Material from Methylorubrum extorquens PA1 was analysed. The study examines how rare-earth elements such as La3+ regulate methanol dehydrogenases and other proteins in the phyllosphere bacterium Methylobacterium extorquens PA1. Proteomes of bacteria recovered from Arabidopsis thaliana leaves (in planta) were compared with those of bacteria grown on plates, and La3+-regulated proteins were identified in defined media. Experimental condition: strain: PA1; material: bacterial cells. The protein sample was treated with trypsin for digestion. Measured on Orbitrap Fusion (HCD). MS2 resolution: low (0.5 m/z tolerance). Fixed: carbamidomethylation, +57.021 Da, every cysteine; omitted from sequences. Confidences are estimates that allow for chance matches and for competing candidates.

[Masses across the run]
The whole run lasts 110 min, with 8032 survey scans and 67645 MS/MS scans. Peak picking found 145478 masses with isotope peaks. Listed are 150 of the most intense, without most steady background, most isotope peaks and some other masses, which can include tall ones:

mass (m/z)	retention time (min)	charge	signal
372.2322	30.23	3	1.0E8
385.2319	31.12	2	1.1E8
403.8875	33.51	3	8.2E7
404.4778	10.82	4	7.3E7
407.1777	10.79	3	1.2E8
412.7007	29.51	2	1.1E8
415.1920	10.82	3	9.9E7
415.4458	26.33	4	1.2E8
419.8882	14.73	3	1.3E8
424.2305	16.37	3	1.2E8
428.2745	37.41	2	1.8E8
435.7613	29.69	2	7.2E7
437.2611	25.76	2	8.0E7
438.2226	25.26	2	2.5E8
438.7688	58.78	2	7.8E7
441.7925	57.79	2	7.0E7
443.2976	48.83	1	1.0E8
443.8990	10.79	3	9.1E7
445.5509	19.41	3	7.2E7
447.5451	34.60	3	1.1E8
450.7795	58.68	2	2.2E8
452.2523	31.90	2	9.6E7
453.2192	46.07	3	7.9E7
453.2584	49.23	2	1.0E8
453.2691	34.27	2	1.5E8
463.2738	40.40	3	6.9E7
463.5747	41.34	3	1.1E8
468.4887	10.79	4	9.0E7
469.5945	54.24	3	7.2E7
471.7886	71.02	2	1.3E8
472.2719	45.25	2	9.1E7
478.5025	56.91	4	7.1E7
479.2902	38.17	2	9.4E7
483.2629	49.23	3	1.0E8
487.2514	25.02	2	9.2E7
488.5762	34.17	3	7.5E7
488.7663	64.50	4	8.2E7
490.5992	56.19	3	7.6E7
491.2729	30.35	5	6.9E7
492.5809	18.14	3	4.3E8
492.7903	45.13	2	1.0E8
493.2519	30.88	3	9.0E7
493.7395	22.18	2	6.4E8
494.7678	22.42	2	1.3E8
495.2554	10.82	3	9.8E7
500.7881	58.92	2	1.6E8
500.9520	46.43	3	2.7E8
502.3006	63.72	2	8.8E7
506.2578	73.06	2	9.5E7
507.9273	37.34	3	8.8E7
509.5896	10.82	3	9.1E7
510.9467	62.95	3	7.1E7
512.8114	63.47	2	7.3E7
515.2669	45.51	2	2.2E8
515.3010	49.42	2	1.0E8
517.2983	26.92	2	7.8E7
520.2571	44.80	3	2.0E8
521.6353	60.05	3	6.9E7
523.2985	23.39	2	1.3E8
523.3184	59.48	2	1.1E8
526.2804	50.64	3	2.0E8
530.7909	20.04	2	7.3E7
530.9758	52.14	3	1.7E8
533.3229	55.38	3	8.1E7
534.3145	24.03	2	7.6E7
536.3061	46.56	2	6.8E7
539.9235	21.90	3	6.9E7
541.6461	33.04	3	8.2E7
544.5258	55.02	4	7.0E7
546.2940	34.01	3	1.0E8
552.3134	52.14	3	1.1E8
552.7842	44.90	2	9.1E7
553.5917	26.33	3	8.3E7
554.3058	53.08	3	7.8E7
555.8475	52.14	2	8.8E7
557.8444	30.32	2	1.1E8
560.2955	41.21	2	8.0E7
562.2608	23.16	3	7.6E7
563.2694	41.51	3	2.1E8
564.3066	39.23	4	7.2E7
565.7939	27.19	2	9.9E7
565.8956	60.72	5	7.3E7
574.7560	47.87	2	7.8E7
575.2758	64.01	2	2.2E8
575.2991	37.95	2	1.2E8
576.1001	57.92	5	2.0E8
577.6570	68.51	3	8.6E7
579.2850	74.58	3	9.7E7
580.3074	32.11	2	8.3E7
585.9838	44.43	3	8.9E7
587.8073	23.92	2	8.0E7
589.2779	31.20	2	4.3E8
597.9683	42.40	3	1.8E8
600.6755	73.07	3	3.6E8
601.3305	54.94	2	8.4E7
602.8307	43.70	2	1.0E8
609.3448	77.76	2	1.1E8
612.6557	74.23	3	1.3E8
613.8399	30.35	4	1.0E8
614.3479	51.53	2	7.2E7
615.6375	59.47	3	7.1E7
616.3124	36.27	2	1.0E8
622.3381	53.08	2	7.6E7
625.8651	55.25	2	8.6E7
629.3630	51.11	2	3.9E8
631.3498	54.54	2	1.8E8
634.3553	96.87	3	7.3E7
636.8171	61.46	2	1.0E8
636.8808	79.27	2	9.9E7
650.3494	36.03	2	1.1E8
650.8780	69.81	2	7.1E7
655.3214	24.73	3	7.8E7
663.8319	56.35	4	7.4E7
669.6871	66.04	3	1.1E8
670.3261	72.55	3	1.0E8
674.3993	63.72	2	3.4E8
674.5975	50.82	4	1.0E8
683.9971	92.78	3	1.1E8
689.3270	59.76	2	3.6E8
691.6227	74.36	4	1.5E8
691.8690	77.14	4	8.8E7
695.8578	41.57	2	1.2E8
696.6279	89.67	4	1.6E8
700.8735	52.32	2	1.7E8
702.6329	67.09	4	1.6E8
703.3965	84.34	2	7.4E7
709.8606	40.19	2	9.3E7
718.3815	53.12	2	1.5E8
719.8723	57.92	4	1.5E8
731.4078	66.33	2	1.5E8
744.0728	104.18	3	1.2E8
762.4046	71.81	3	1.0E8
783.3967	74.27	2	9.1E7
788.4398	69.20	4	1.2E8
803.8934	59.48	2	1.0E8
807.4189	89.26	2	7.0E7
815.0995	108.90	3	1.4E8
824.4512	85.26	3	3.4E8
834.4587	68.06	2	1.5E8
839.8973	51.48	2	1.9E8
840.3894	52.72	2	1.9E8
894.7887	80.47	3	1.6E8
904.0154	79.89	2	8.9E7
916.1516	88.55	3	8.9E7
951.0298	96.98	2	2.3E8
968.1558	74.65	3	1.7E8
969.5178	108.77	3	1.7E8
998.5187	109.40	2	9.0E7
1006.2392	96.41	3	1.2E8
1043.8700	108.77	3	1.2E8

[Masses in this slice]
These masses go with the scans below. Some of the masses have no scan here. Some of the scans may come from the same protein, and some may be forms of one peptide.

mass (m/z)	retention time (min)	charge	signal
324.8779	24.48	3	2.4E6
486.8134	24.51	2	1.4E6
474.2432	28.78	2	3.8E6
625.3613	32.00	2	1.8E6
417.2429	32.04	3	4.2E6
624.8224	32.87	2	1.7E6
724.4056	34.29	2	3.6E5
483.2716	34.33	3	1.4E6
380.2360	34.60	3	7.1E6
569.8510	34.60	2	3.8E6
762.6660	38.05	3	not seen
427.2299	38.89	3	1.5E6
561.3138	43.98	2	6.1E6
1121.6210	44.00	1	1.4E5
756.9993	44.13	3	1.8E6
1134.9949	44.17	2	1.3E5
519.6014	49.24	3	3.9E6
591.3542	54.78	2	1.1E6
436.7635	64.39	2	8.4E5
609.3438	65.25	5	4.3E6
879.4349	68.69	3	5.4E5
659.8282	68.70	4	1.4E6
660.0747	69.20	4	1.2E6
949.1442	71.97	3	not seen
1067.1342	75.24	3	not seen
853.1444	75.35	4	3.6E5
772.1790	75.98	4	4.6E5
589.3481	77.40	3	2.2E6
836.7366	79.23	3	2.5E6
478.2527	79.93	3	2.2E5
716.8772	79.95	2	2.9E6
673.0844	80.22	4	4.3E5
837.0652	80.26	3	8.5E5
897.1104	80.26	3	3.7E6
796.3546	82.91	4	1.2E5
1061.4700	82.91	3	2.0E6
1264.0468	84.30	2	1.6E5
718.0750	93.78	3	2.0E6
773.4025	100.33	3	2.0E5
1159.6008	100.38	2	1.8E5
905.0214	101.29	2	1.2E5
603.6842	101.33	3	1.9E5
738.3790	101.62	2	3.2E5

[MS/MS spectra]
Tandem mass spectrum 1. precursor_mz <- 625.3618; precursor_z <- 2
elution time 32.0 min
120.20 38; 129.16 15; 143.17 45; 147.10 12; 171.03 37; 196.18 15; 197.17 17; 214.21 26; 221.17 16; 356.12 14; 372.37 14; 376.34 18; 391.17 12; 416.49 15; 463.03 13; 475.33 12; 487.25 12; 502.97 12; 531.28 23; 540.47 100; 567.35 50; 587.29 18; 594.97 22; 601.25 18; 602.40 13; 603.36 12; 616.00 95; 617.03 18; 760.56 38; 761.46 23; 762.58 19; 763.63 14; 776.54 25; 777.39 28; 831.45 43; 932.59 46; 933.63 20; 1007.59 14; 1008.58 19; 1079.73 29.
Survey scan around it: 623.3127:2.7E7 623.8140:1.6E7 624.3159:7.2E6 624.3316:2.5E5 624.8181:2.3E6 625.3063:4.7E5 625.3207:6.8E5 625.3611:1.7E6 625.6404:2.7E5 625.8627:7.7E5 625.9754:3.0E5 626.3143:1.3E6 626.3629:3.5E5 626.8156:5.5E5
Fragment annotation: 120.20 imm(F), 129.16 y1-18, 143.17 a2, 147.10 y1, 171.03 b2, 376.34 y3, 391.17 a4, 416.49 y8^2+, 475.33 y4, 540.47 y10^2+, 616.00 precursor-18^2+, 760.56 y7, 761.46 y7 M+1, 831.45 y8, 932.59 y9, 933.63 y9 M+1, 1079.73 y10
Plausible peptides:
  AVFTAGEVVTKK, probability 0.99

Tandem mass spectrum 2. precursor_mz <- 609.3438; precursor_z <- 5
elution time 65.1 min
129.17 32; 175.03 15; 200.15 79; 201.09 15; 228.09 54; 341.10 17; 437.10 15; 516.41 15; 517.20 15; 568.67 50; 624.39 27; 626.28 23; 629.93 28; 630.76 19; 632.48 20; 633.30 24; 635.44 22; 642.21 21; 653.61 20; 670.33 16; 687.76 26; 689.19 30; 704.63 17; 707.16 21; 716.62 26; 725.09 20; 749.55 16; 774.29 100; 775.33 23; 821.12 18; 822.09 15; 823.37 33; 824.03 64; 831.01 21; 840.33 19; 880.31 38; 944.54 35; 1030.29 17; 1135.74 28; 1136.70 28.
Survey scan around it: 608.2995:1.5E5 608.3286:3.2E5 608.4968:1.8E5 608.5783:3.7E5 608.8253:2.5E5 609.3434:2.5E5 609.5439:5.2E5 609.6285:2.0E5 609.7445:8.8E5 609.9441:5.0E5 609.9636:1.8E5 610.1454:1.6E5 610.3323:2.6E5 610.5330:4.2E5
Fragment annotation: 175.03 y1, 200.15 a2, 228.09 b2, 341.10 b3, 516.41 y14^3+, 517.20 y4, 568.67 y10^2+, 629.93 y17^3+, 632.48 y11^2+, 653.61 y18^3+, 689.19 y12^2+, 774.29 y14^2+, 823.37 y15^2+, 880.31 y16^2+, 944.54 y17^2+, 1030.29 y19^2+, 1135.74 y10
Plausible peptides:
  NIIANPNCSTAQLVVALKPLHEAATIKR, probability 0.90

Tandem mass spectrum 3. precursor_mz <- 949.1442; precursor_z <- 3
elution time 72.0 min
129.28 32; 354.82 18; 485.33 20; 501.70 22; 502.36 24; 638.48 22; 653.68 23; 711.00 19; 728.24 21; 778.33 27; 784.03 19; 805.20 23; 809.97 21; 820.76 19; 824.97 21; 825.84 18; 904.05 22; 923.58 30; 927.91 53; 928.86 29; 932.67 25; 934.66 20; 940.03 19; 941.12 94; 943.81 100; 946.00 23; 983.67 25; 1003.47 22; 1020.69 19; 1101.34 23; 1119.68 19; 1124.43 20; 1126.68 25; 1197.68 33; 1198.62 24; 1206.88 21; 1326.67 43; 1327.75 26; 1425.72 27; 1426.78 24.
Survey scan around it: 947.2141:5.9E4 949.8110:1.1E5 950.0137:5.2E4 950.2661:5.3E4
Fragment annotation: 129.28 a1, 638.48 y5, 728.24 y12^2+, 820.76 y15^2+, 824.97 b16^2+, 983.67 b19^2+, 1020.69 b9, 1119.68 b10, 1126.68 y9, 1197.68 y10, 1198.62 y10 M+1, 1206.88 b11, 1326.67 y11, 1327.75 y11 M+1
Plausible peptides:
  RVVVSTYQSVSGAGKEAMDELFSQTR, probability 0.90

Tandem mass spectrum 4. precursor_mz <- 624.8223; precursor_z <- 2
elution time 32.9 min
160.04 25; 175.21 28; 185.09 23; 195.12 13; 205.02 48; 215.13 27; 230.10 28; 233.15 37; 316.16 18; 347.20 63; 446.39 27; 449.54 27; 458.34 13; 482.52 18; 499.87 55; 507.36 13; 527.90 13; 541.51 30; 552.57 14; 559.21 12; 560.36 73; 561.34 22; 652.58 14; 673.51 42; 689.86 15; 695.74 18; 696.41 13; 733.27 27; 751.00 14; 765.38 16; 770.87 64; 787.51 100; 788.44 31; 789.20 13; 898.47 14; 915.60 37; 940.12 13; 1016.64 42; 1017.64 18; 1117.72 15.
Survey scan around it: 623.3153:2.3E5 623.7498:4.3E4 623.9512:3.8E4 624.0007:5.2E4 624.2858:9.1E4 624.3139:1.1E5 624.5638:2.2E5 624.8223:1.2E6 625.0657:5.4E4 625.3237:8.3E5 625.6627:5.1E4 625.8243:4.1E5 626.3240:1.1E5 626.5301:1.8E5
Fragment annotation: 175.21 y1, 215.13 b2-18, 233.15 b2, 316.16 b3-18, 347.20 y3, 446.39 y4, 458.34 y8^2+, 499.87 y9-18^2+, 559.21 b5-17 or y10^2+, 560.36 y5, 561.34 y5 M+1, 673.51 y6, 787.51 y7, 788.44 y7 M+1, 898.47 y8-17, 915.60 y8, 1016.64 y9, 1017.64 y9 M+1, 1117.72 y10
Plausible peptides:
  MTTQNLNVTAR, probability 0.99

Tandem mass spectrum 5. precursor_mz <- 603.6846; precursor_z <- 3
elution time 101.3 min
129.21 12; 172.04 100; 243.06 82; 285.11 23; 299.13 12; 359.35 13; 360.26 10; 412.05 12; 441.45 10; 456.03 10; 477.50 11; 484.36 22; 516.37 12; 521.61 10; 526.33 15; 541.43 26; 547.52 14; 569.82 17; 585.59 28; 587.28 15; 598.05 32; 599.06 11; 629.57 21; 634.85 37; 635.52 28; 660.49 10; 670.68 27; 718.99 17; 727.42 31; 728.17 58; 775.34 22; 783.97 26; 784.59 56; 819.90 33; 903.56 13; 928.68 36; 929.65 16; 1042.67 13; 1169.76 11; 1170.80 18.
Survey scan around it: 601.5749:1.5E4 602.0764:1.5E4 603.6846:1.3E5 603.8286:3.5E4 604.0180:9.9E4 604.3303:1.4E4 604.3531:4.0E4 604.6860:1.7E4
Fragment annotation: 129.21 y1-18, 172.04 b2, 243.06 b3, 285.11 y2-18, 441.45 b9^2+, 456.03 y8-18^2+, 516.37 y4, 521.61 y9^2+, 541.43 b11^2+ or b6, 585.59 y10^2+, 598.05 precursor-18^3+, 629.57 y5, 634.85 y11^2+, 670.68 y12^2+, 727.42 y13^2+, 783.97 y14^2+, 819.90 y15^2+, 928.68 y8, 929.65 y8 M+1, 1169.76 y10
Plausible peptides:
  (carb)-GAALNAVQIAEVLVNRK, probability 0.85

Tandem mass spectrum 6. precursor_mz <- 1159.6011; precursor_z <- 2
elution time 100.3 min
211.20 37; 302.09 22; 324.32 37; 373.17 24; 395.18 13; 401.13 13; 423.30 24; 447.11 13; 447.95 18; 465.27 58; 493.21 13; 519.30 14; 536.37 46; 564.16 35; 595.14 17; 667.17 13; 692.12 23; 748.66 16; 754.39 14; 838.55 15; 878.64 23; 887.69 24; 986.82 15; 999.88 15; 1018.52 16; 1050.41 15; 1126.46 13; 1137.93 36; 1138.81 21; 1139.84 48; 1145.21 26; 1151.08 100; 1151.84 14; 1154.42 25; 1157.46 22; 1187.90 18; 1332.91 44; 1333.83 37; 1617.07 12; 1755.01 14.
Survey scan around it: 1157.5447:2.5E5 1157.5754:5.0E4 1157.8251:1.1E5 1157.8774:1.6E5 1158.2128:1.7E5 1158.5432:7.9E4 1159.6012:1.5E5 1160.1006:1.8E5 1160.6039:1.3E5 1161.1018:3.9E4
Fragment annotation: 447.11 b4-18, 465.27 b4, 519.30 y5-18, 536.37 a5, 564.16 b5, 667.17 y13^2+, 887.69 b8, 986.82 b9, 1151.08 precursor-18^2+, 1332.91 y13, 1333.83 y13 M+1, 1755.01 y17
Plausible peptides:
  YDADVPLIVPEVNADAVVGFSK, probability 0.60

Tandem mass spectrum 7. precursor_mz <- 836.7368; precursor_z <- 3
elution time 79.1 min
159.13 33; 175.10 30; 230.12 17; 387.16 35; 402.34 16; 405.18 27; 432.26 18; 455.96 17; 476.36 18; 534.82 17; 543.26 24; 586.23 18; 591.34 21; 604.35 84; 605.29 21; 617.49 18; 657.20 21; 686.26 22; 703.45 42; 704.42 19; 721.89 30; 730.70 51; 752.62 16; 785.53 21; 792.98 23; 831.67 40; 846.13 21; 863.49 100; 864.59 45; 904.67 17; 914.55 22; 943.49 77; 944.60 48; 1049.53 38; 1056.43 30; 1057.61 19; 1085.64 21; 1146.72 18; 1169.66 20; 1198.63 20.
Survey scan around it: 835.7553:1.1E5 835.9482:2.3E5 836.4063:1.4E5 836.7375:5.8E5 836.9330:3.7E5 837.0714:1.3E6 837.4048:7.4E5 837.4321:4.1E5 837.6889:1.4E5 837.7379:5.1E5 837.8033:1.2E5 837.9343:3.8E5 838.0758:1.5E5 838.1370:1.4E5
Fragment annotation: 159.13 imm(W), 175.10 y1, 402.34 y3, 432.26 y7^2+, 543.26 b10^2+, 604.35 y5, 605.29 y5 M+1, 657.20 b12^2+, 703.45 y6, 704.42 y6 M+1, 730.70 b13^2+, 785.53 b7, 863.49 y7, 864.59 y7 M+1, 914.55 b8, 1049.53 y8, 1085.64 b10, 1198.63 b11
Plausible peptides:
  IREDATVENGLNFWCVSDNLR, probability 0.99

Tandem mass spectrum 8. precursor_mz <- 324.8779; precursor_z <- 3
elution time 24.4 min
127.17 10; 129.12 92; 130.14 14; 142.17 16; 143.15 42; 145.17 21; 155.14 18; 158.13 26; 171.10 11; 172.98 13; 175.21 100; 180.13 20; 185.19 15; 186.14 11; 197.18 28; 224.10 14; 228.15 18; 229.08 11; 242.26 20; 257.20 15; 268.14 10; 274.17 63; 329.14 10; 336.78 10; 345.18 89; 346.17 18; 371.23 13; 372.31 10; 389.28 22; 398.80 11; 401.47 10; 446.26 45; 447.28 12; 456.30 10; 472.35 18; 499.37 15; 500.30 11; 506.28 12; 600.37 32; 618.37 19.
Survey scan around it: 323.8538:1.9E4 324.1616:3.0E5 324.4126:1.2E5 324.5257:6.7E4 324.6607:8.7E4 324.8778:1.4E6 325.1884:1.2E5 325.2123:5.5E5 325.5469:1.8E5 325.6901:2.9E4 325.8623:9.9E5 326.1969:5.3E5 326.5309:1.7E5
Fragment annotation: 158.13 y1-17, 175.21 y1, 224.10 y4^2+ or b2-18, 242.26 b2, 257.20 y2-17, 274.17 y2, 345.18 y3, 446.26 y4, 447.28 y4 M+1, 456.30 b4, 618.37 y6
Plausible peptides:
  IKLTATAVR, probability 0.99

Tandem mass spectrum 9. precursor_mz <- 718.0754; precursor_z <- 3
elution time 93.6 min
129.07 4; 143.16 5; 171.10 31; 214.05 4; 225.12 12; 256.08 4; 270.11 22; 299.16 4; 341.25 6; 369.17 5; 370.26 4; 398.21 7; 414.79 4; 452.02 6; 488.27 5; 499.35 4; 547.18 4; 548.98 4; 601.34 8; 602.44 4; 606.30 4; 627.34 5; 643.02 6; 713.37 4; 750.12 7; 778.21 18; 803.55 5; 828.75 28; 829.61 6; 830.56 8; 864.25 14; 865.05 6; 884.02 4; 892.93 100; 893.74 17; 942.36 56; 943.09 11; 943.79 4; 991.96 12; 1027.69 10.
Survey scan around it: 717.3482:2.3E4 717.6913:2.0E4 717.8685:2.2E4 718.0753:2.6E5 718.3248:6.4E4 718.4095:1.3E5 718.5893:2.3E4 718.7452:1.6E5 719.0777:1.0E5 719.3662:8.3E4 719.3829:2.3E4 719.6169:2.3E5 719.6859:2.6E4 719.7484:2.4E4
Fragment annotation: 143.16 a2, 171.10 b2, 270.11 b3, 341.25 a4, 369.17 b4, 398.21 a5, 488.27 y4, 601.34 y5, 602.44 y5 M+1, 627.34 a8, 643.02 y11^2+, 778.21 y14^2+, 828.75 y15^2+, 864.25 y16^2+, 892.93 y17^2+, 942.36 y8 or y18^2+, 991.96 y19^2+
Plausible peptides:
  VAVVGATGNVGREILDILAER, probability 0.99

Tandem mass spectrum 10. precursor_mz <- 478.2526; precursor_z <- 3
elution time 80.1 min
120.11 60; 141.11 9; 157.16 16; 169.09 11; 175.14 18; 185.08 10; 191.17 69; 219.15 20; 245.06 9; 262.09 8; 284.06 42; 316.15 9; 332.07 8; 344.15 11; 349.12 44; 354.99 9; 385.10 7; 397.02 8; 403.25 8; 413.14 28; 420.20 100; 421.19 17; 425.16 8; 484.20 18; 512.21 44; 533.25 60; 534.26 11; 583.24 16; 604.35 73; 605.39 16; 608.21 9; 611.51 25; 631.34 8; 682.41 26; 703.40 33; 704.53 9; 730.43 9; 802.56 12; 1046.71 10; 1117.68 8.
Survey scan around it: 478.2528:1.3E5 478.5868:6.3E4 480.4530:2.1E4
Fragment annotation: 120.11 imm(F), 157.16 y1-18, 175.14 y1, 191.17 a2, 219.15 b2, 245.06 y2-17, 262.09 y2, 316.15 b3, 332.07 y3-17, 349.12 y3, 403.25 y4-17, 420.20 y4, 421.19 y4 M+1, 484.20 b5-18, 533.25 y5, 534.26 y5 M+1, 604.35 y6, 605.39 y6 M+1, 608.21 y12^2+, 631.34 b6, 703.40 y7, 704.53 y7 M+1, 730.43 b7, 802.56 y8, 1117.68 y11
Plausible peptides:
  AFPADEVVALASSR, probability 0.99

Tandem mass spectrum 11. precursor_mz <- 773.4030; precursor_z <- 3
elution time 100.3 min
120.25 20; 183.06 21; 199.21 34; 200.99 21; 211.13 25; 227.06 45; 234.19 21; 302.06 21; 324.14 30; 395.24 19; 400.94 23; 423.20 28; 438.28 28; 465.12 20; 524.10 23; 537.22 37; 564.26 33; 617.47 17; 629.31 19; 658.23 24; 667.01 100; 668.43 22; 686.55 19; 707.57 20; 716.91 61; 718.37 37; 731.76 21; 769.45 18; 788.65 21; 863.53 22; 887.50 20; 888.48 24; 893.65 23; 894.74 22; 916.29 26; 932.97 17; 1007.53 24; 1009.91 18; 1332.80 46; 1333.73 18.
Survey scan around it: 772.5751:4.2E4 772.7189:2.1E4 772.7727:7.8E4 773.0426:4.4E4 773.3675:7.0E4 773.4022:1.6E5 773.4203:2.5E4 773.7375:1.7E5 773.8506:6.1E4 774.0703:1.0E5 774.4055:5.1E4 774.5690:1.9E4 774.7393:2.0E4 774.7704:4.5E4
Fragment annotation: 120.25 imm(F), 234.19 y2, 438.28 y4, 465.12 b4, 537.22 y5, 564.26 b5, 667.01 y13^2+, 707.57 y7, 887.50 b8, 893.65 y9, 1007.53 y10, 1332.80 y13, 1333.73 y13 M+1
Plausible peptides:
  YDADVPLIVPEVNADAVVGFSK, probability 0.90

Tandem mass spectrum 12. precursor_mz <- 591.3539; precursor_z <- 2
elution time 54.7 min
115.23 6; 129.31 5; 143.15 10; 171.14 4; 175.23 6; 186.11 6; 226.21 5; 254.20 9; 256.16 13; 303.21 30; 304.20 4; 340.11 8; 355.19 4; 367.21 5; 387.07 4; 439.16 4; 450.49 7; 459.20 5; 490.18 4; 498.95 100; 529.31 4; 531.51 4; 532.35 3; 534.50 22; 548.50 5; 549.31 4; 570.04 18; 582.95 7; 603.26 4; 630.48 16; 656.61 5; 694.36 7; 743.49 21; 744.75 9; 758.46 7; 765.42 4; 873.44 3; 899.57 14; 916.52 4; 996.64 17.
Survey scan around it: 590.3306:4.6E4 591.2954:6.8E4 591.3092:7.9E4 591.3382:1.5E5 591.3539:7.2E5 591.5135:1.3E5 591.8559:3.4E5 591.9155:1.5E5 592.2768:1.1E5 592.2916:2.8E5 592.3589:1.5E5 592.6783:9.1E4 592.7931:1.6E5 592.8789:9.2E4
Fragment annotation: 175.23 y1, 186.11 b2, 303.21 y2, 340.11 b4, 439.16 b5, 450.49 y8^2+, 498.95 y9^2+, 534.50 y10^2+, 630.48 y5, 743.49 y6, 899.57 y8, 996.64 y9
Plausible peptides:
  (carb)-AAPGVLVIDKR, probability 0.90

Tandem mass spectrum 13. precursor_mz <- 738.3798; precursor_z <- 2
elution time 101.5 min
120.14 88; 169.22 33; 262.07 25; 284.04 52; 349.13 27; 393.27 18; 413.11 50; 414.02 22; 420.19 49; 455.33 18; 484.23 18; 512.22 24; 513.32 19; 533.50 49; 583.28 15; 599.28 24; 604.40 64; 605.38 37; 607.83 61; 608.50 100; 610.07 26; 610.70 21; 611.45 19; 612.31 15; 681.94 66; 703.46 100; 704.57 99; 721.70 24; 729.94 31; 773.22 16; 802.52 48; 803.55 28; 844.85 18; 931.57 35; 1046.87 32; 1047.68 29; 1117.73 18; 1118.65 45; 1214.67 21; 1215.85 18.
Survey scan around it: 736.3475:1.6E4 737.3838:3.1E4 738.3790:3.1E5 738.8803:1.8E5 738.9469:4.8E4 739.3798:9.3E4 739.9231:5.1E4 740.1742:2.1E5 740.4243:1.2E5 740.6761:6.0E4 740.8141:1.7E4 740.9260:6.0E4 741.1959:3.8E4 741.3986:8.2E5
Relative to scan 10, this peptide measures about 43.01 Da heavier. Shared peaks include scan 10's y3, y4, y5, y6, y7, y8, y11 and y12^2+. Shifted by that mass: that scan's b7 to 773.22.
Fragment annotation: 120.14 imm(F), 262.07 b2 or y2, 349.13 y3, 420.19 y4, 533.50 y5, 604.40 y6, 607.83 y12^2+, 703.46 y7, 773.22 b7, 802.52 y8, 803.55 y8 M+1, 931.57 y9, 1046.87 y10, 1117.73 y11, 1214.67 y12 or b12
Plausible peptides:
  (carb)-AFPADEVVALASSR, probability 0.80

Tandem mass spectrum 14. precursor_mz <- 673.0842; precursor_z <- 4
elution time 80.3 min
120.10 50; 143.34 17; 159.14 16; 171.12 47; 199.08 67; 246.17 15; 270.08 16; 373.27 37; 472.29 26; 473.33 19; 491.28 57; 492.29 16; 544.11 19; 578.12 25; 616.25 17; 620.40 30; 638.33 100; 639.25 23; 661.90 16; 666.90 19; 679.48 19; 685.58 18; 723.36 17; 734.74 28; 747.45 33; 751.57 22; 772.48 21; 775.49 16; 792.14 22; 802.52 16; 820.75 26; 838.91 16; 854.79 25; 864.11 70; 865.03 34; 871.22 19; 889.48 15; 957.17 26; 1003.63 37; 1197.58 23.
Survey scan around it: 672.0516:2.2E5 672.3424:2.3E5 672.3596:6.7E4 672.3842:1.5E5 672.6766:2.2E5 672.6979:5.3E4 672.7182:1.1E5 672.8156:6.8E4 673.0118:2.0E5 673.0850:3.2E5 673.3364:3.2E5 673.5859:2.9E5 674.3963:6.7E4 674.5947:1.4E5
Against scan 3, the neutral mass is about 156.10 Da lighter. Shared peaks include scan 3's y5, y10 and y15^2+.
Fragment annotation: 120.10 imm(F), 171.12 a2, 199.08 b2, 246.17 y4^2+, 491.28 y4, 492.29 y4 M+1, 620.40 y5-18, 638.33 y5, 639.25 y5 M+1, 751.57 y6, 792.14 y14^2+, 820.75 y15^2+, 838.91 b17-18^2+, 864.11 y16^2+, 957.17 y18^2+, 1197.58 y10
Plausible peptides:
  VVVSTYQSVSGAGKEAMDELFSQTR, probability 0.90

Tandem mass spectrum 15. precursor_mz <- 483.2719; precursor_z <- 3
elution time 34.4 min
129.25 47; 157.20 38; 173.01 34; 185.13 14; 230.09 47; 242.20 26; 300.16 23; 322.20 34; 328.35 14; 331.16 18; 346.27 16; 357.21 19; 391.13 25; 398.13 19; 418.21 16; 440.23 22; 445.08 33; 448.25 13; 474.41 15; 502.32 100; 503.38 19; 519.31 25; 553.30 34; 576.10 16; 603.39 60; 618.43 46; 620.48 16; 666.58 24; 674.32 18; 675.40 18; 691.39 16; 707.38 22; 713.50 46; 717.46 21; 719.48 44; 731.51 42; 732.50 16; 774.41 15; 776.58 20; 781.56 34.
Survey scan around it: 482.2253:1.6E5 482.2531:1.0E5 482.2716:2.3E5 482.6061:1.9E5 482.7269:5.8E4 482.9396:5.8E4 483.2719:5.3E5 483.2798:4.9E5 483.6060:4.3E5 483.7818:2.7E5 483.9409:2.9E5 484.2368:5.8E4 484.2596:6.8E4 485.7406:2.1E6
Fragment annotation: 157.20 y1-18, 331.16 y3, 357.21 y8-18^2+, 448.25 b4, 502.32 y5, 503.38 y5 M+1, 519.31 b5, 603.39 y6, 618.43 b6, 674.32 y7, 717.46 b7, 731.51 y8, 732.50 y8 M+1, 774.41 b8
Plausible peptides:
  GYKVAVVGATGNVGR, probability 0.99

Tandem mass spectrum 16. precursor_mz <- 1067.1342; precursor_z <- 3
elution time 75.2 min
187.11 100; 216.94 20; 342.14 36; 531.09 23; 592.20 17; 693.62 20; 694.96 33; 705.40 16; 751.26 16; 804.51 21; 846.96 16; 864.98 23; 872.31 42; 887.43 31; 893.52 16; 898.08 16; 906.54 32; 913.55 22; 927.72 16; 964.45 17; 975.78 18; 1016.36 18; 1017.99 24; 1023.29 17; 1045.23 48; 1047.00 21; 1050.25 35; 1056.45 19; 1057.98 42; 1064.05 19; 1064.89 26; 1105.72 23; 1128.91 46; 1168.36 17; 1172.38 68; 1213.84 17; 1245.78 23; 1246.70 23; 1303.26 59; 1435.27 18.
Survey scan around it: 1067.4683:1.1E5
Fragment annotation: 187.11 a2, 342.14 y3-17, 906.54 y16^2+, 1128.91 y20^2+, 1172.38 y21^2+, 1245.78 y22^2+, 1303.26 y23^2+, 1435.27 y25^2+
Plausible peptides:
  TLDTYDFSDTDICLM(ox)SAGGETSKEWSPR as its M+1 isotope, probability 0.40

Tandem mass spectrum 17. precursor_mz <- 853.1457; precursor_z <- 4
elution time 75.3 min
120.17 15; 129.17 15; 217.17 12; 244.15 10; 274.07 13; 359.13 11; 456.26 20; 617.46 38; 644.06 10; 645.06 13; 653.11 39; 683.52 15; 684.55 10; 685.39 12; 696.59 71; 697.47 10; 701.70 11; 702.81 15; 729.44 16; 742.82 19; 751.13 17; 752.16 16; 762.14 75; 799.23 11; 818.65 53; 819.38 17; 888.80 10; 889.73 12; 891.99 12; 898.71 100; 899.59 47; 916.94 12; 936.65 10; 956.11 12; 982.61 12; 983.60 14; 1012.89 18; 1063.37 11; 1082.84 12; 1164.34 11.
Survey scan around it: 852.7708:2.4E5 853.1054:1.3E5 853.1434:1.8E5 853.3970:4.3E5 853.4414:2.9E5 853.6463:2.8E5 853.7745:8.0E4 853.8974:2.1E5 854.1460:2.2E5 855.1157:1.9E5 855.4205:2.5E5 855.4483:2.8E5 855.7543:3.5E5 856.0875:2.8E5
Fragment annotation: 120.17 imm(F), 359.13 y3, 617.46 y11^2+, 653.11 y12^2+, 696.59 y13^2+, 762.14 y14^2+, 818.65 y15^2+, 898.71 y16^2+, 936.65 b8, 956.11 b26^3+, 1012.89 y18^2+, 1063.37 y19^2+, 1164.34 y21^2+
Plausible peptides:
  VKTLDTYDFSDTDICLMSAGGETSKEWSPR, probability 0.90

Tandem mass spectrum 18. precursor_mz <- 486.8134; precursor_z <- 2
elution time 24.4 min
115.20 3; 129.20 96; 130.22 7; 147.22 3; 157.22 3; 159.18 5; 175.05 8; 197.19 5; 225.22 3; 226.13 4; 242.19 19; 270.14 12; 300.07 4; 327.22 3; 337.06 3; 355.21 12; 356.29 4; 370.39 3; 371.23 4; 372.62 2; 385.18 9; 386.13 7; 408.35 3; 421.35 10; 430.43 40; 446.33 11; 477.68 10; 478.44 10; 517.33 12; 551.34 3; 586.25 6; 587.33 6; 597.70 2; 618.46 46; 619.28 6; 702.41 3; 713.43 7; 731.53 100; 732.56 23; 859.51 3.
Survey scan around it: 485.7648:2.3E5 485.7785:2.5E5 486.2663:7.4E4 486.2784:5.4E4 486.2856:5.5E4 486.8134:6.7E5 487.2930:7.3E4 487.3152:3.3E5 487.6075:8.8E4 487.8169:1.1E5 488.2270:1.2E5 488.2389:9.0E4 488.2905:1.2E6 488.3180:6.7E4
Same neutral mass as scan 8, at another charge and at about the same time. Recurring here: scan 8's b2, y1, y4 and y6.
Fragment annotation: 157.22 y1-18, 175.05 y1, 225.22 b2-17, 242.19 b2, 355.21 b3, 356.29 b3 M+1, 421.35 y8-18^2+, 430.43 y8^2+, 446.33 y4, 477.68 precursor-18^2+, 517.33 y5, 618.46 y6, 619.28 y6 M+1, 713.43 y7-18, 731.53 y7, 732.56 y7 M+1, 859.51 y8
Plausible peptides:
  IKLTATAVR, probability 0.99

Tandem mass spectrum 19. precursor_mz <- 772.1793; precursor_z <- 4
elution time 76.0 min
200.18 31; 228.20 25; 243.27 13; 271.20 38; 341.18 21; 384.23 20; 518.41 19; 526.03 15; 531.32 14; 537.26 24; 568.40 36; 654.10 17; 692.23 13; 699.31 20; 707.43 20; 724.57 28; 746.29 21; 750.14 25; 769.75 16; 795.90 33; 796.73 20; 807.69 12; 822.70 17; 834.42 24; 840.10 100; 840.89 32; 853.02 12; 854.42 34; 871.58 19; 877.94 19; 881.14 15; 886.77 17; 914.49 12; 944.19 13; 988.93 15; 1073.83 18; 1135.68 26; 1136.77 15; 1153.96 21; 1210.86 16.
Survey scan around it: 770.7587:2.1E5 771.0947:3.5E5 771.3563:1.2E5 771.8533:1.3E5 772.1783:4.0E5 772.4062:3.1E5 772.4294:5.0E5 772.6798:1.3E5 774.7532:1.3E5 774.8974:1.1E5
Fragment annotation: 243.27 a2, 271.20 b2, 384.23 b3, 568.40 y10^2+, 724.57 y13^2+, 769.75 y21^3+, 807.69 y22^3+, 840.10 y23^3+, 877.94 y24^3+, 944.19 y17^2+, 1073.83 y20^2+, 1135.68 y10, 1136.77 y10 M+1, 1153.96 y21^2+, 1210.86 y22^2+
Plausible peptides:
  (carb)-NIIANPNCSTAQLVVALKPLHEAATIKR, probability 0.35

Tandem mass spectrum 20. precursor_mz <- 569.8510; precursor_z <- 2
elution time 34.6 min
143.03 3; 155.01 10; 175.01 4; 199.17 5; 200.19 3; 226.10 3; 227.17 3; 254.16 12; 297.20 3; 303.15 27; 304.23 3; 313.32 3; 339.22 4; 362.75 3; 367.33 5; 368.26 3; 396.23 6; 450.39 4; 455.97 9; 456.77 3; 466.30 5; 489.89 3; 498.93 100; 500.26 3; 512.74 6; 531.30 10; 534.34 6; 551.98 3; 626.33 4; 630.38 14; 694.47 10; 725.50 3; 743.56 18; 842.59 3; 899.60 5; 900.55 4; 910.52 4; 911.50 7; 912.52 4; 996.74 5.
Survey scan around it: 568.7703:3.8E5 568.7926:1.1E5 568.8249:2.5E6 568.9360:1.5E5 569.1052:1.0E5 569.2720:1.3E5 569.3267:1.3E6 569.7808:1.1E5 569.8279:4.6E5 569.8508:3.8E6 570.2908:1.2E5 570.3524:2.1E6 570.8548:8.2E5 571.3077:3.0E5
Against scan 12, the neutral mass is about 43.01 Da lighter. Recurring here: scan 12's y2, y5, y6, y8, y8^2+, y9, y9^2+ and y10^2+. Shifted by that mass: that scan's b2 to 143.03, b4 to 297.20, b5 to 396.23.
Fragment annotation: 143.03 b2, 175.01 y1, 297.20 b4, 303.15 y2, 396.23 b5, 450.39 y8^2+, 498.93 y9^2+, 531.30 y4, 534.34 y10^2+, 630.38 y5, 725.50 y6-18, 743.56 y6, 842.59 y7, 899.60 y8, 996.74 y9
Plausible peptides:
  AAPGVLVIDKR, probability 0.99

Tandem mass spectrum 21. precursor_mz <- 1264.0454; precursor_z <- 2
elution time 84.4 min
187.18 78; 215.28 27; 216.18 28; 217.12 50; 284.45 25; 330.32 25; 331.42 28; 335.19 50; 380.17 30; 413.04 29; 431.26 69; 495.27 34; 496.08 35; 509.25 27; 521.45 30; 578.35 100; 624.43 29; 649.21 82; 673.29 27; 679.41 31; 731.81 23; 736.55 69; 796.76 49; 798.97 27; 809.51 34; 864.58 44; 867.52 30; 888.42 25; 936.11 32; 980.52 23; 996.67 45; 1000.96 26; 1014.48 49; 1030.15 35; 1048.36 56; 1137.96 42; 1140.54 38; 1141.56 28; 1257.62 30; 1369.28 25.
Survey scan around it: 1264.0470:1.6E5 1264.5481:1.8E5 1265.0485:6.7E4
Fragment annotation: 187.18 a2, 215.28 b2, 216.18 y2-18, 330.32 b3, 335.19 y3, 413.04 b4-18, 431.26 b4, 521.45 y5, 578.35 y6, 649.21 y7, 736.55 y8, 867.52 y9, 980.52 y10, 1140.54 y11
Plausible peptides:
  TLDTYDFSDTDICLMSAGGETSK, probability 0.99

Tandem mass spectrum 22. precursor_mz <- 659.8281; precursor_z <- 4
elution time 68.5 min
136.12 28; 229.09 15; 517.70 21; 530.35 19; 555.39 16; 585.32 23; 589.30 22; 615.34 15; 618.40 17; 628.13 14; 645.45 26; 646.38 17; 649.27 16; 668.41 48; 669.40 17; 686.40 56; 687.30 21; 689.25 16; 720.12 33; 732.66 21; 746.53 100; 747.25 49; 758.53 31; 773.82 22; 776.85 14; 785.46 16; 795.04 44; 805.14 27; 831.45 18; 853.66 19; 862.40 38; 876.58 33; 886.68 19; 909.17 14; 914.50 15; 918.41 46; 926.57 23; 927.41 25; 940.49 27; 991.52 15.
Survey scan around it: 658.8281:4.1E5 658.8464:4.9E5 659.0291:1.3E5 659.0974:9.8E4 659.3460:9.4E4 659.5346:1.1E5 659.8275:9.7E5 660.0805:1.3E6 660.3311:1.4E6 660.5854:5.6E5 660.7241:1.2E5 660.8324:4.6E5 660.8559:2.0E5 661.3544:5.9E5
Against scan 7, the neutral mass is about 128.09 Da heavier. Shared peaks include that scan's b7 and b8. Moved by the same mass: that scan's y3 to 530.35 (y4 here), y6 to 831.45 (y7 here), y7 to 991.52 (y8 here).
Fragment annotation: 530.35 y4, 585.32 b5, 589.30 y9^2+, 618.40 y15^3+, 645.45 y5, 668.41 b6-18, 686.40 b6, 687.30 b6 M+1, 720.12 y11^2+, 776.85 y12^2+, 785.46 b7, 805.14 y13^2+, 831.45 y7, 862.40 y14^2+, 914.50 b8, 926.57 y15^2+, 991.52 y8
Plausible peptides:
  IREDATVENGLNFWCVSDNLRK, probability 0.99

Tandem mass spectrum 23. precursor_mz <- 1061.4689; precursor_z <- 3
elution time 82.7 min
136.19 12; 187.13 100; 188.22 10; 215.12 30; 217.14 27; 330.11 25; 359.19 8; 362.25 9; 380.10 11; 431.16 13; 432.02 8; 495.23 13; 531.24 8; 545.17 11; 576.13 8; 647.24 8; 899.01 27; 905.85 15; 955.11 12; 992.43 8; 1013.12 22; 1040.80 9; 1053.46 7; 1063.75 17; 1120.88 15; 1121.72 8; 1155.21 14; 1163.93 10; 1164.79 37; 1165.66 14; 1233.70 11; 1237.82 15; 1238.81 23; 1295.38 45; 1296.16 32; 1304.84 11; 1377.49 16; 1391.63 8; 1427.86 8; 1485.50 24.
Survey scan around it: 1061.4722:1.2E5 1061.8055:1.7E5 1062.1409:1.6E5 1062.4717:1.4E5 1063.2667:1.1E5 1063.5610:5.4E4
Compared with scan 21, the neutral mass is about 655.31 Da heavier. Shared peaks include scan 21's b2, b3 and b4. Shifted by that mass: that scan's y6 to 1233.70 (y11 here), y8 to 1391.63 (y13 here).
Fragment annotation: 136.19 imm(Y), 187.13 a2, 215.12 b2, 330.11 b3, 359.19 y3, 431.16 b4, 545.17 y4, 576.13 b5-18, 955.11 y17^2+, 1120.88 y20^2+, 1155.21 y21-18^2+, 1163.93 y21^2+, 1233.70 y11, 1237.82 y22^2+, 1295.38 y23^2+, 1391.63 y13
Plausible peptides:
  TLDTYDFSDTDICLMSAGGETSKEWSPR, probability 0.99

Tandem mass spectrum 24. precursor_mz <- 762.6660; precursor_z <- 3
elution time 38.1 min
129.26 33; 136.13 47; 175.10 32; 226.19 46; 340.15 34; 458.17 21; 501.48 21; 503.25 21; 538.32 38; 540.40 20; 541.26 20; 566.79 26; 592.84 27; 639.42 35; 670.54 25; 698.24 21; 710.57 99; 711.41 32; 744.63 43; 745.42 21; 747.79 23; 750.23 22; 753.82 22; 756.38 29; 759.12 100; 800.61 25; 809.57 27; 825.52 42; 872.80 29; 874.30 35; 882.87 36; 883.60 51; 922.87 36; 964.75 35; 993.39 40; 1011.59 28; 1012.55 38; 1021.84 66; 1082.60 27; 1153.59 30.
Fragment annotation: 136.13 imm(Y), 175.10 y1, 226.19 b2-18, 340.15 b4-18, 503.25 b5-18, 538.32 y4, 540.40 y15^3+, 566.79 b10^2+, 639.42 y5, 710.57 y13^2+ or y6, 756.38 precursor-18^3+, 759.12 y14^2+, 800.61 y15-18^2+, 809.57 y15^2+, 825.52 y7, 874.30 b17^2+, 882.87 y16^2+, 964.75 y17^2+, 993.39 y18^2+, 1011.59 y9, 1012.55 b19^2+, 1021.84 y19^2+, 1082.60 y10, 1153.59 y11
Plausible peptides:
  ENGGYM(ox)TPHEAAGEDATYISR as its M+1 isotope, probability 0.99

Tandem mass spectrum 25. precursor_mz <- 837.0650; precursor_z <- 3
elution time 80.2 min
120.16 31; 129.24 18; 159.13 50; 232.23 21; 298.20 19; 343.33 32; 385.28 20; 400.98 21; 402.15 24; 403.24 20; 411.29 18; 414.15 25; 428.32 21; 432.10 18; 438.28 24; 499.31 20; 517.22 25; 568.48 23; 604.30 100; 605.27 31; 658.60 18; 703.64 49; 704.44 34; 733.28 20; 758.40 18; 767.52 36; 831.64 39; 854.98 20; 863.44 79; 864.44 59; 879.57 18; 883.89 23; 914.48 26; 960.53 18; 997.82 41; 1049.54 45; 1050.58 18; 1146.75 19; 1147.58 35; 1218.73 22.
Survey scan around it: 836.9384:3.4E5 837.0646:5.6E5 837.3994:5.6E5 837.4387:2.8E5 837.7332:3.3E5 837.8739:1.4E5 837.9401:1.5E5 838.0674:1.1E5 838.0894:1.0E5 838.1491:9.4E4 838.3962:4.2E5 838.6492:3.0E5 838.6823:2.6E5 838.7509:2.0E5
Compared with scan 7, the neutral mass is about 0.98 Da heavier. The peaks in common include scan 7's b8, y3, y5, y7 and y8.
Fragment annotation: 120.16 imm(F), 159.13 imm(W), 385.28 y3-17, 402.15 y3, 499.31 y4-18, 517.22 y4, 604.30 y5, 605.27 y5 M+1, 767.52 b7-18, 863.44 y7, 914.48 b8, 1049.54 y8, 1050.58 y8 M+1
Plausible peptides:
  IREDATVEN(deam)GLNFWCVSDNLR, probability 0.65
  IREDATVENGLN(deam)FWCVSDNLR, probability 0.15
Localization is not certain.

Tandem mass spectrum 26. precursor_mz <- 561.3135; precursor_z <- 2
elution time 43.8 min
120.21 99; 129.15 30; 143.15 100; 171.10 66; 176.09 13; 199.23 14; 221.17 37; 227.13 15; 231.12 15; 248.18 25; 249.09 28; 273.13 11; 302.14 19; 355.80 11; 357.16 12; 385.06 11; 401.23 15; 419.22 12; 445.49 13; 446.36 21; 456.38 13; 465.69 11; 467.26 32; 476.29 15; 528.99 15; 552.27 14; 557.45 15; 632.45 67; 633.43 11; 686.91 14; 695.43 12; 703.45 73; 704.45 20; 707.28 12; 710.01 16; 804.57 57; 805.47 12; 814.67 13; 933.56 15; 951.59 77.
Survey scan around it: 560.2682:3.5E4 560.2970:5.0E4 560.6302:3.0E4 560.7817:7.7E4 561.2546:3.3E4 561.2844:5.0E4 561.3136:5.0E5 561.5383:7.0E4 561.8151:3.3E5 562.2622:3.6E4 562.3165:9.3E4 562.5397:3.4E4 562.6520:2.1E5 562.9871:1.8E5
Relative to scan 1, this peptide measures about 128.10 Da lighter. Shared peaks include scan 1's b2. Shifted by that mass: scan 1's y3 to 248.18 (y2 here), y7 to 632.45 (y6 here), y8 to 703.45 (y7 here), y9 to 804.57 (y8 here), y10 to 951.59 (y9 here).
Fragment annotation: 120.21 imm(F), 129.15 y1-18, 143.15 a2, 171.10 b2, 231.12 y2-17, 248.18 y2, 401.23 b4-18, 419.22 b4, 446.36 y4, 476.29 y9^2+, 552.27 precursor-18^2+, 632.45 y6, 633.43 y6 M+1, 703.45 y7, 704.45 y7 M+1, 804.57 y8, 805.47 y8 M+1, 933.56 y9-18, 951.59 y9
Plausible peptides:
  AVFTAGEVVTK, probability 0.99

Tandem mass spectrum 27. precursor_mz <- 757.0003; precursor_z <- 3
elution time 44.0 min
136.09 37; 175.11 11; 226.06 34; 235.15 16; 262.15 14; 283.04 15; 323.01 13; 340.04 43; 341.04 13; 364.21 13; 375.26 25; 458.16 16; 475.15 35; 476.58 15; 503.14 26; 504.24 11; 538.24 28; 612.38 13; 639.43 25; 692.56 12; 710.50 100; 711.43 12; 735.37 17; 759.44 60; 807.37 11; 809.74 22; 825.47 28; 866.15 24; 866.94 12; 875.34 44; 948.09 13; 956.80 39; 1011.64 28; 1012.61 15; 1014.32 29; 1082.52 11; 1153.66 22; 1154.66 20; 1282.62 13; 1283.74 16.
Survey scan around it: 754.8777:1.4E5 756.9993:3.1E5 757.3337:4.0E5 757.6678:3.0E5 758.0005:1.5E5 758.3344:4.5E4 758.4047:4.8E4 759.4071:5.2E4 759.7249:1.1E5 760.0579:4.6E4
Fragment annotation: 136.09 imm(Y), 175.11 y1, 226.06 b2-18, 262.15 y2, 375.26 y3, 538.24 y4, 639.43 y5, 710.50 y6, 711.43 y6 M+1, 735.37 b7-18, 809.74 y15^2+, 825.47 y7, 866.15 y16-18^2+ or b17^2+, 875.34 y16^2+, 948.09 b18^2+, 956.80 y17^2+, 1011.64 y9, 1012.61 y9 M+1, 1082.52 y10, 1153.66 y11, 1154.66 y11 M+1, 1282.62 y12
Plausible peptides:
  ENGGYMTPHEAAGEDATYISR, probability 0.99

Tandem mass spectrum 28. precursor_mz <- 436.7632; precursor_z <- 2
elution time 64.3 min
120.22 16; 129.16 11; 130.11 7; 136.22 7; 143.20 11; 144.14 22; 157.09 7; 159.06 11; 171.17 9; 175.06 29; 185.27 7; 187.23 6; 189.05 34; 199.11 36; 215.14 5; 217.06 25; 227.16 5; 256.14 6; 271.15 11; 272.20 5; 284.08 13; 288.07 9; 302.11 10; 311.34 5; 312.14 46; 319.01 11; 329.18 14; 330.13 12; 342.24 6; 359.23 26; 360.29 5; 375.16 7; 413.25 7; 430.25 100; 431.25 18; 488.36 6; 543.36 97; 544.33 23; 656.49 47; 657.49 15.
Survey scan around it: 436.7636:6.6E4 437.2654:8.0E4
Fragment annotation: 157.09 y1-18, 175.06 y1, 189.05 a2, 199.11 b2-18, 217.06 b2, 271.15 y2-17, 288.07 y2, 302.11 a3, 312.14 b3-18, 329.18 y6^2+, 330.13 b3, 342.24 y3-17, 359.23 y3, 360.29 y3 M+1, 413.25 y4-17, 430.25 y4, 431.25 y4 M+1, 543.36 y5, 544.33 y5 M+1, 656.49 y6, 657.49 y6 M+1
Plausible peptides:
  DTLLAALR, probability 0.99

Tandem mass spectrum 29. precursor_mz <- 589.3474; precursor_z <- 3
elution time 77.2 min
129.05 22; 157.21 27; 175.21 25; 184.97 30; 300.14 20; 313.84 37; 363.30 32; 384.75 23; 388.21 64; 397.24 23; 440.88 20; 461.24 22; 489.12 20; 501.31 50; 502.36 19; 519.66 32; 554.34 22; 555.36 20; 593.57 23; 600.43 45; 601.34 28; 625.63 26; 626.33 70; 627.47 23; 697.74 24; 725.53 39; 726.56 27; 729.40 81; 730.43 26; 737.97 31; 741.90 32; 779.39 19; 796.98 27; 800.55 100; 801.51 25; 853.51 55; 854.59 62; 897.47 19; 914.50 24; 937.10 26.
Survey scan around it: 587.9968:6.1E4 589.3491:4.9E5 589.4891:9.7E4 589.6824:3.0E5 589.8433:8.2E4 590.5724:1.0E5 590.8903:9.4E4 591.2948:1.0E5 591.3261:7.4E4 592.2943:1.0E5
Fragment annotation: 129.05 b3^2+, 157.21 y1-18, 175.21 y1, 313.84 b7^2+, 363.30 b8^2+, 388.21 y3, 501.31 y4, 502.36 y4 M+1, 519.66 b11^2+, 600.43 y5, 626.33 b7, 627.47 b7 M+1, 725.53 b8, 729.40 y6, 730.43 y6 M+1, 800.55 y7, 801.51 y7 M+1, 853.51 b9
Plausible peptides:
  KGAALNAVQIAEVLVNR, probability 0.99

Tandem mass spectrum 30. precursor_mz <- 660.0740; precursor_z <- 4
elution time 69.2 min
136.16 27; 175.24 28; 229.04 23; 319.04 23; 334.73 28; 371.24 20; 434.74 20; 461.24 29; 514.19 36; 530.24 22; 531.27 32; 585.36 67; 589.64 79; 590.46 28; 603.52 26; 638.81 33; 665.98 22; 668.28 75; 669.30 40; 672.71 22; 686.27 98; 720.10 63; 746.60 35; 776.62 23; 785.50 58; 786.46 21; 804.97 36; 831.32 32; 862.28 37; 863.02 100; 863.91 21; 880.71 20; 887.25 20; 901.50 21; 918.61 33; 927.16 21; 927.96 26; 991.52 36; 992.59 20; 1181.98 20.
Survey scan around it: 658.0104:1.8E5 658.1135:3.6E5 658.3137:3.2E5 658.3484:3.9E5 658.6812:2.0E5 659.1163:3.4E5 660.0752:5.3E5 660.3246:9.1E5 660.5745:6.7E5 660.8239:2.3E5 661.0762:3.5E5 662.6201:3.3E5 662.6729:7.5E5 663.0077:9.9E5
Relative to scan 22, this peptide measures about 0.98 Da heavier. The peaks in common include that scan's b7, y4, y7, y8, y11^2+, y12^2+, y13^2+ and y14^2+.
Fragment annotation: 371.24 a3, 514.19 b4, 530.24 y4, 585.36 b5, 668.28 b6-18, 669.30 b6-18 M+1, 686.27 b6, 720.10 y11^2+, 776.62 y12^2+, 785.50 b7, 786.46 b7 M+1, 804.97 y13^2+, 831.32 y7, 862.28 y14^2+, 927.16 y15^2+, 991.52 y8, 992.59 y8 M+1
Plausible peptides:
  IREDATVEN(deam)GLNFWCVSDNLRK, probability 0.90
  IREDATVENGLN(deam)FWCVSDNLRK, probability 0.05
Localization is not certain.

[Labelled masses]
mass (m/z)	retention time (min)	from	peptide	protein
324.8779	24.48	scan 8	IKLTATAVR	asd
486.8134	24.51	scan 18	IKLTATAVR	asd
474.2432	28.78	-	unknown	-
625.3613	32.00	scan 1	AVFTAGEVVTKK	asd
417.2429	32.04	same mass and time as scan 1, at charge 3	AVFTAGEVVTKK	asd
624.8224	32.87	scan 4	MTTQNLNVTAR	Uncharacterized protein (A0A1S1P6N6)
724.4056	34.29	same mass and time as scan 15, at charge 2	GYKVAVVGATGNVGR	asd
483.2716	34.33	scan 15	GYKVAVVGATGNVGR	asd
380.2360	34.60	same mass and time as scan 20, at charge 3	AAPGVLVIDKR	asd
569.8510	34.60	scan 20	AAPGVLVIDKR	asd
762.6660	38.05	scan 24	ENGGYM(ox)TPHEAAGEDATYISR as its M+1 isotope	asd
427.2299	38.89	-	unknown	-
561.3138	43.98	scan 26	AVFTAGEVVTK	asd
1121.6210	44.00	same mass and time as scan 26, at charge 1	AVFTAGEVVTK	asd
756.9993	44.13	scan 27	ENGGYMTPHEAAGEDATYISR	asd
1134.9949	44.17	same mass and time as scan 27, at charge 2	ENGGYMTPHEAAGEDATYISR	asd
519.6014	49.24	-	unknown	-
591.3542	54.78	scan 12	(carb)-AAPGVLVIDKR	asd
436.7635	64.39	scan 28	DTLLAALR	Uncharacterized protein (A0A1S1P6N6)
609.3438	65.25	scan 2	NIIANPNCSTAQLVVALKPLHEAATIKR	asd
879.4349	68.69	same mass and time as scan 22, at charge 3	IREDATVENGLNFWCVSDNLRK	asd
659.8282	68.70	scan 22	IREDATVENGLNFWCVSDNLRK	asd
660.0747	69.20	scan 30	IREDATVEN(deam)GLNFWCVSDNLRK (site uncertain)	asd
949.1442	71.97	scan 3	RVVVSTYQSVSGAGKEAMDELFSQTR	asd
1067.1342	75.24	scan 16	TLDTYDFSDTDICLM(ox)SAGGETSKEWSPR as its M+1 isotope (only a guess)	asd, if the peptide is right
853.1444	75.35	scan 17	VKTLDTYDFSDTDICLMSAGGETSKEWSPR	asd
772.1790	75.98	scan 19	(carb)-NIIANPNCSTAQLVVALKPLHEAATIKR (only a guess)	asd, if the peptide is right
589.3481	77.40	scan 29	KGAALNAVQIAEVLVNR	asd
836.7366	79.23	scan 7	IREDATVENGLNFWCVSDNLR	asd
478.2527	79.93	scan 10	AFPADEVVALASSR	asd
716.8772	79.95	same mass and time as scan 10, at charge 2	AFPADEVVALASSR	asd
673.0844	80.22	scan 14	VVVSTYQSVSGAGKEAMDELFSQTR	asd
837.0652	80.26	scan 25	IREDATVEN(deam)GLNFWCVSDNLR (site uncertain)	asd
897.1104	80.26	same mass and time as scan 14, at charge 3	VVVSTYQSVSGAGKEAMDELFSQTR	asd
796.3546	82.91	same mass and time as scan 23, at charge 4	TLDTYDFSDTDICLMSAGGETSKEWSPR	asd
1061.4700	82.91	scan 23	TLDTYDFSDTDICLMSAGGETSKEWSPR	asd
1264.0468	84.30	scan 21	TLDTYDFSDTDICLMSAGGETSK	asd
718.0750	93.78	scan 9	VAVVGATGNVGREILDILAER	asd
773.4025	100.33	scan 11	YDADVPLIVPEVNADAVVGFSK	asd
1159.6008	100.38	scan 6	YDADVPLIVPEVNADAVVGFSK (uncertain)	asd, if the peptide is right
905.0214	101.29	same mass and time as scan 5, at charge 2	(carb)-GAALNAVQIAEVLVNRK	asd
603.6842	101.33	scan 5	(carb)-GAALNAVQIAEVLVNRK	asd
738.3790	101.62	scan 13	(carb)-AFPADEVVALASSR (uncertain)	asd, if the peptide is right

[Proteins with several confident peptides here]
- Scans 1, 2, 3, 5, 7, 8, 9, 10, 11, 12, 14, 15, 17, 18, 20, 21, 22, 23, 24, 25, 26, 27, 29 and 30: 19 peptides of Aspartate-semialdehyde dehydrogenase (asd, B7KQK4, Methylorubrum extorquens). These scans cover residues 2-39, 54-83, 100-121, 123-187, 227-235 and 265-335 of its 344 residues. Scans 6, 13, 16 and 19 may belong here too.
- Scans 4 and 28: 2 peptides of Uncharacterized protein (BK022_10285, A0A1S1P6N6, Methylorubrum extorquens). These scans cover residues 1-11 and 14-21 of its 76 residues.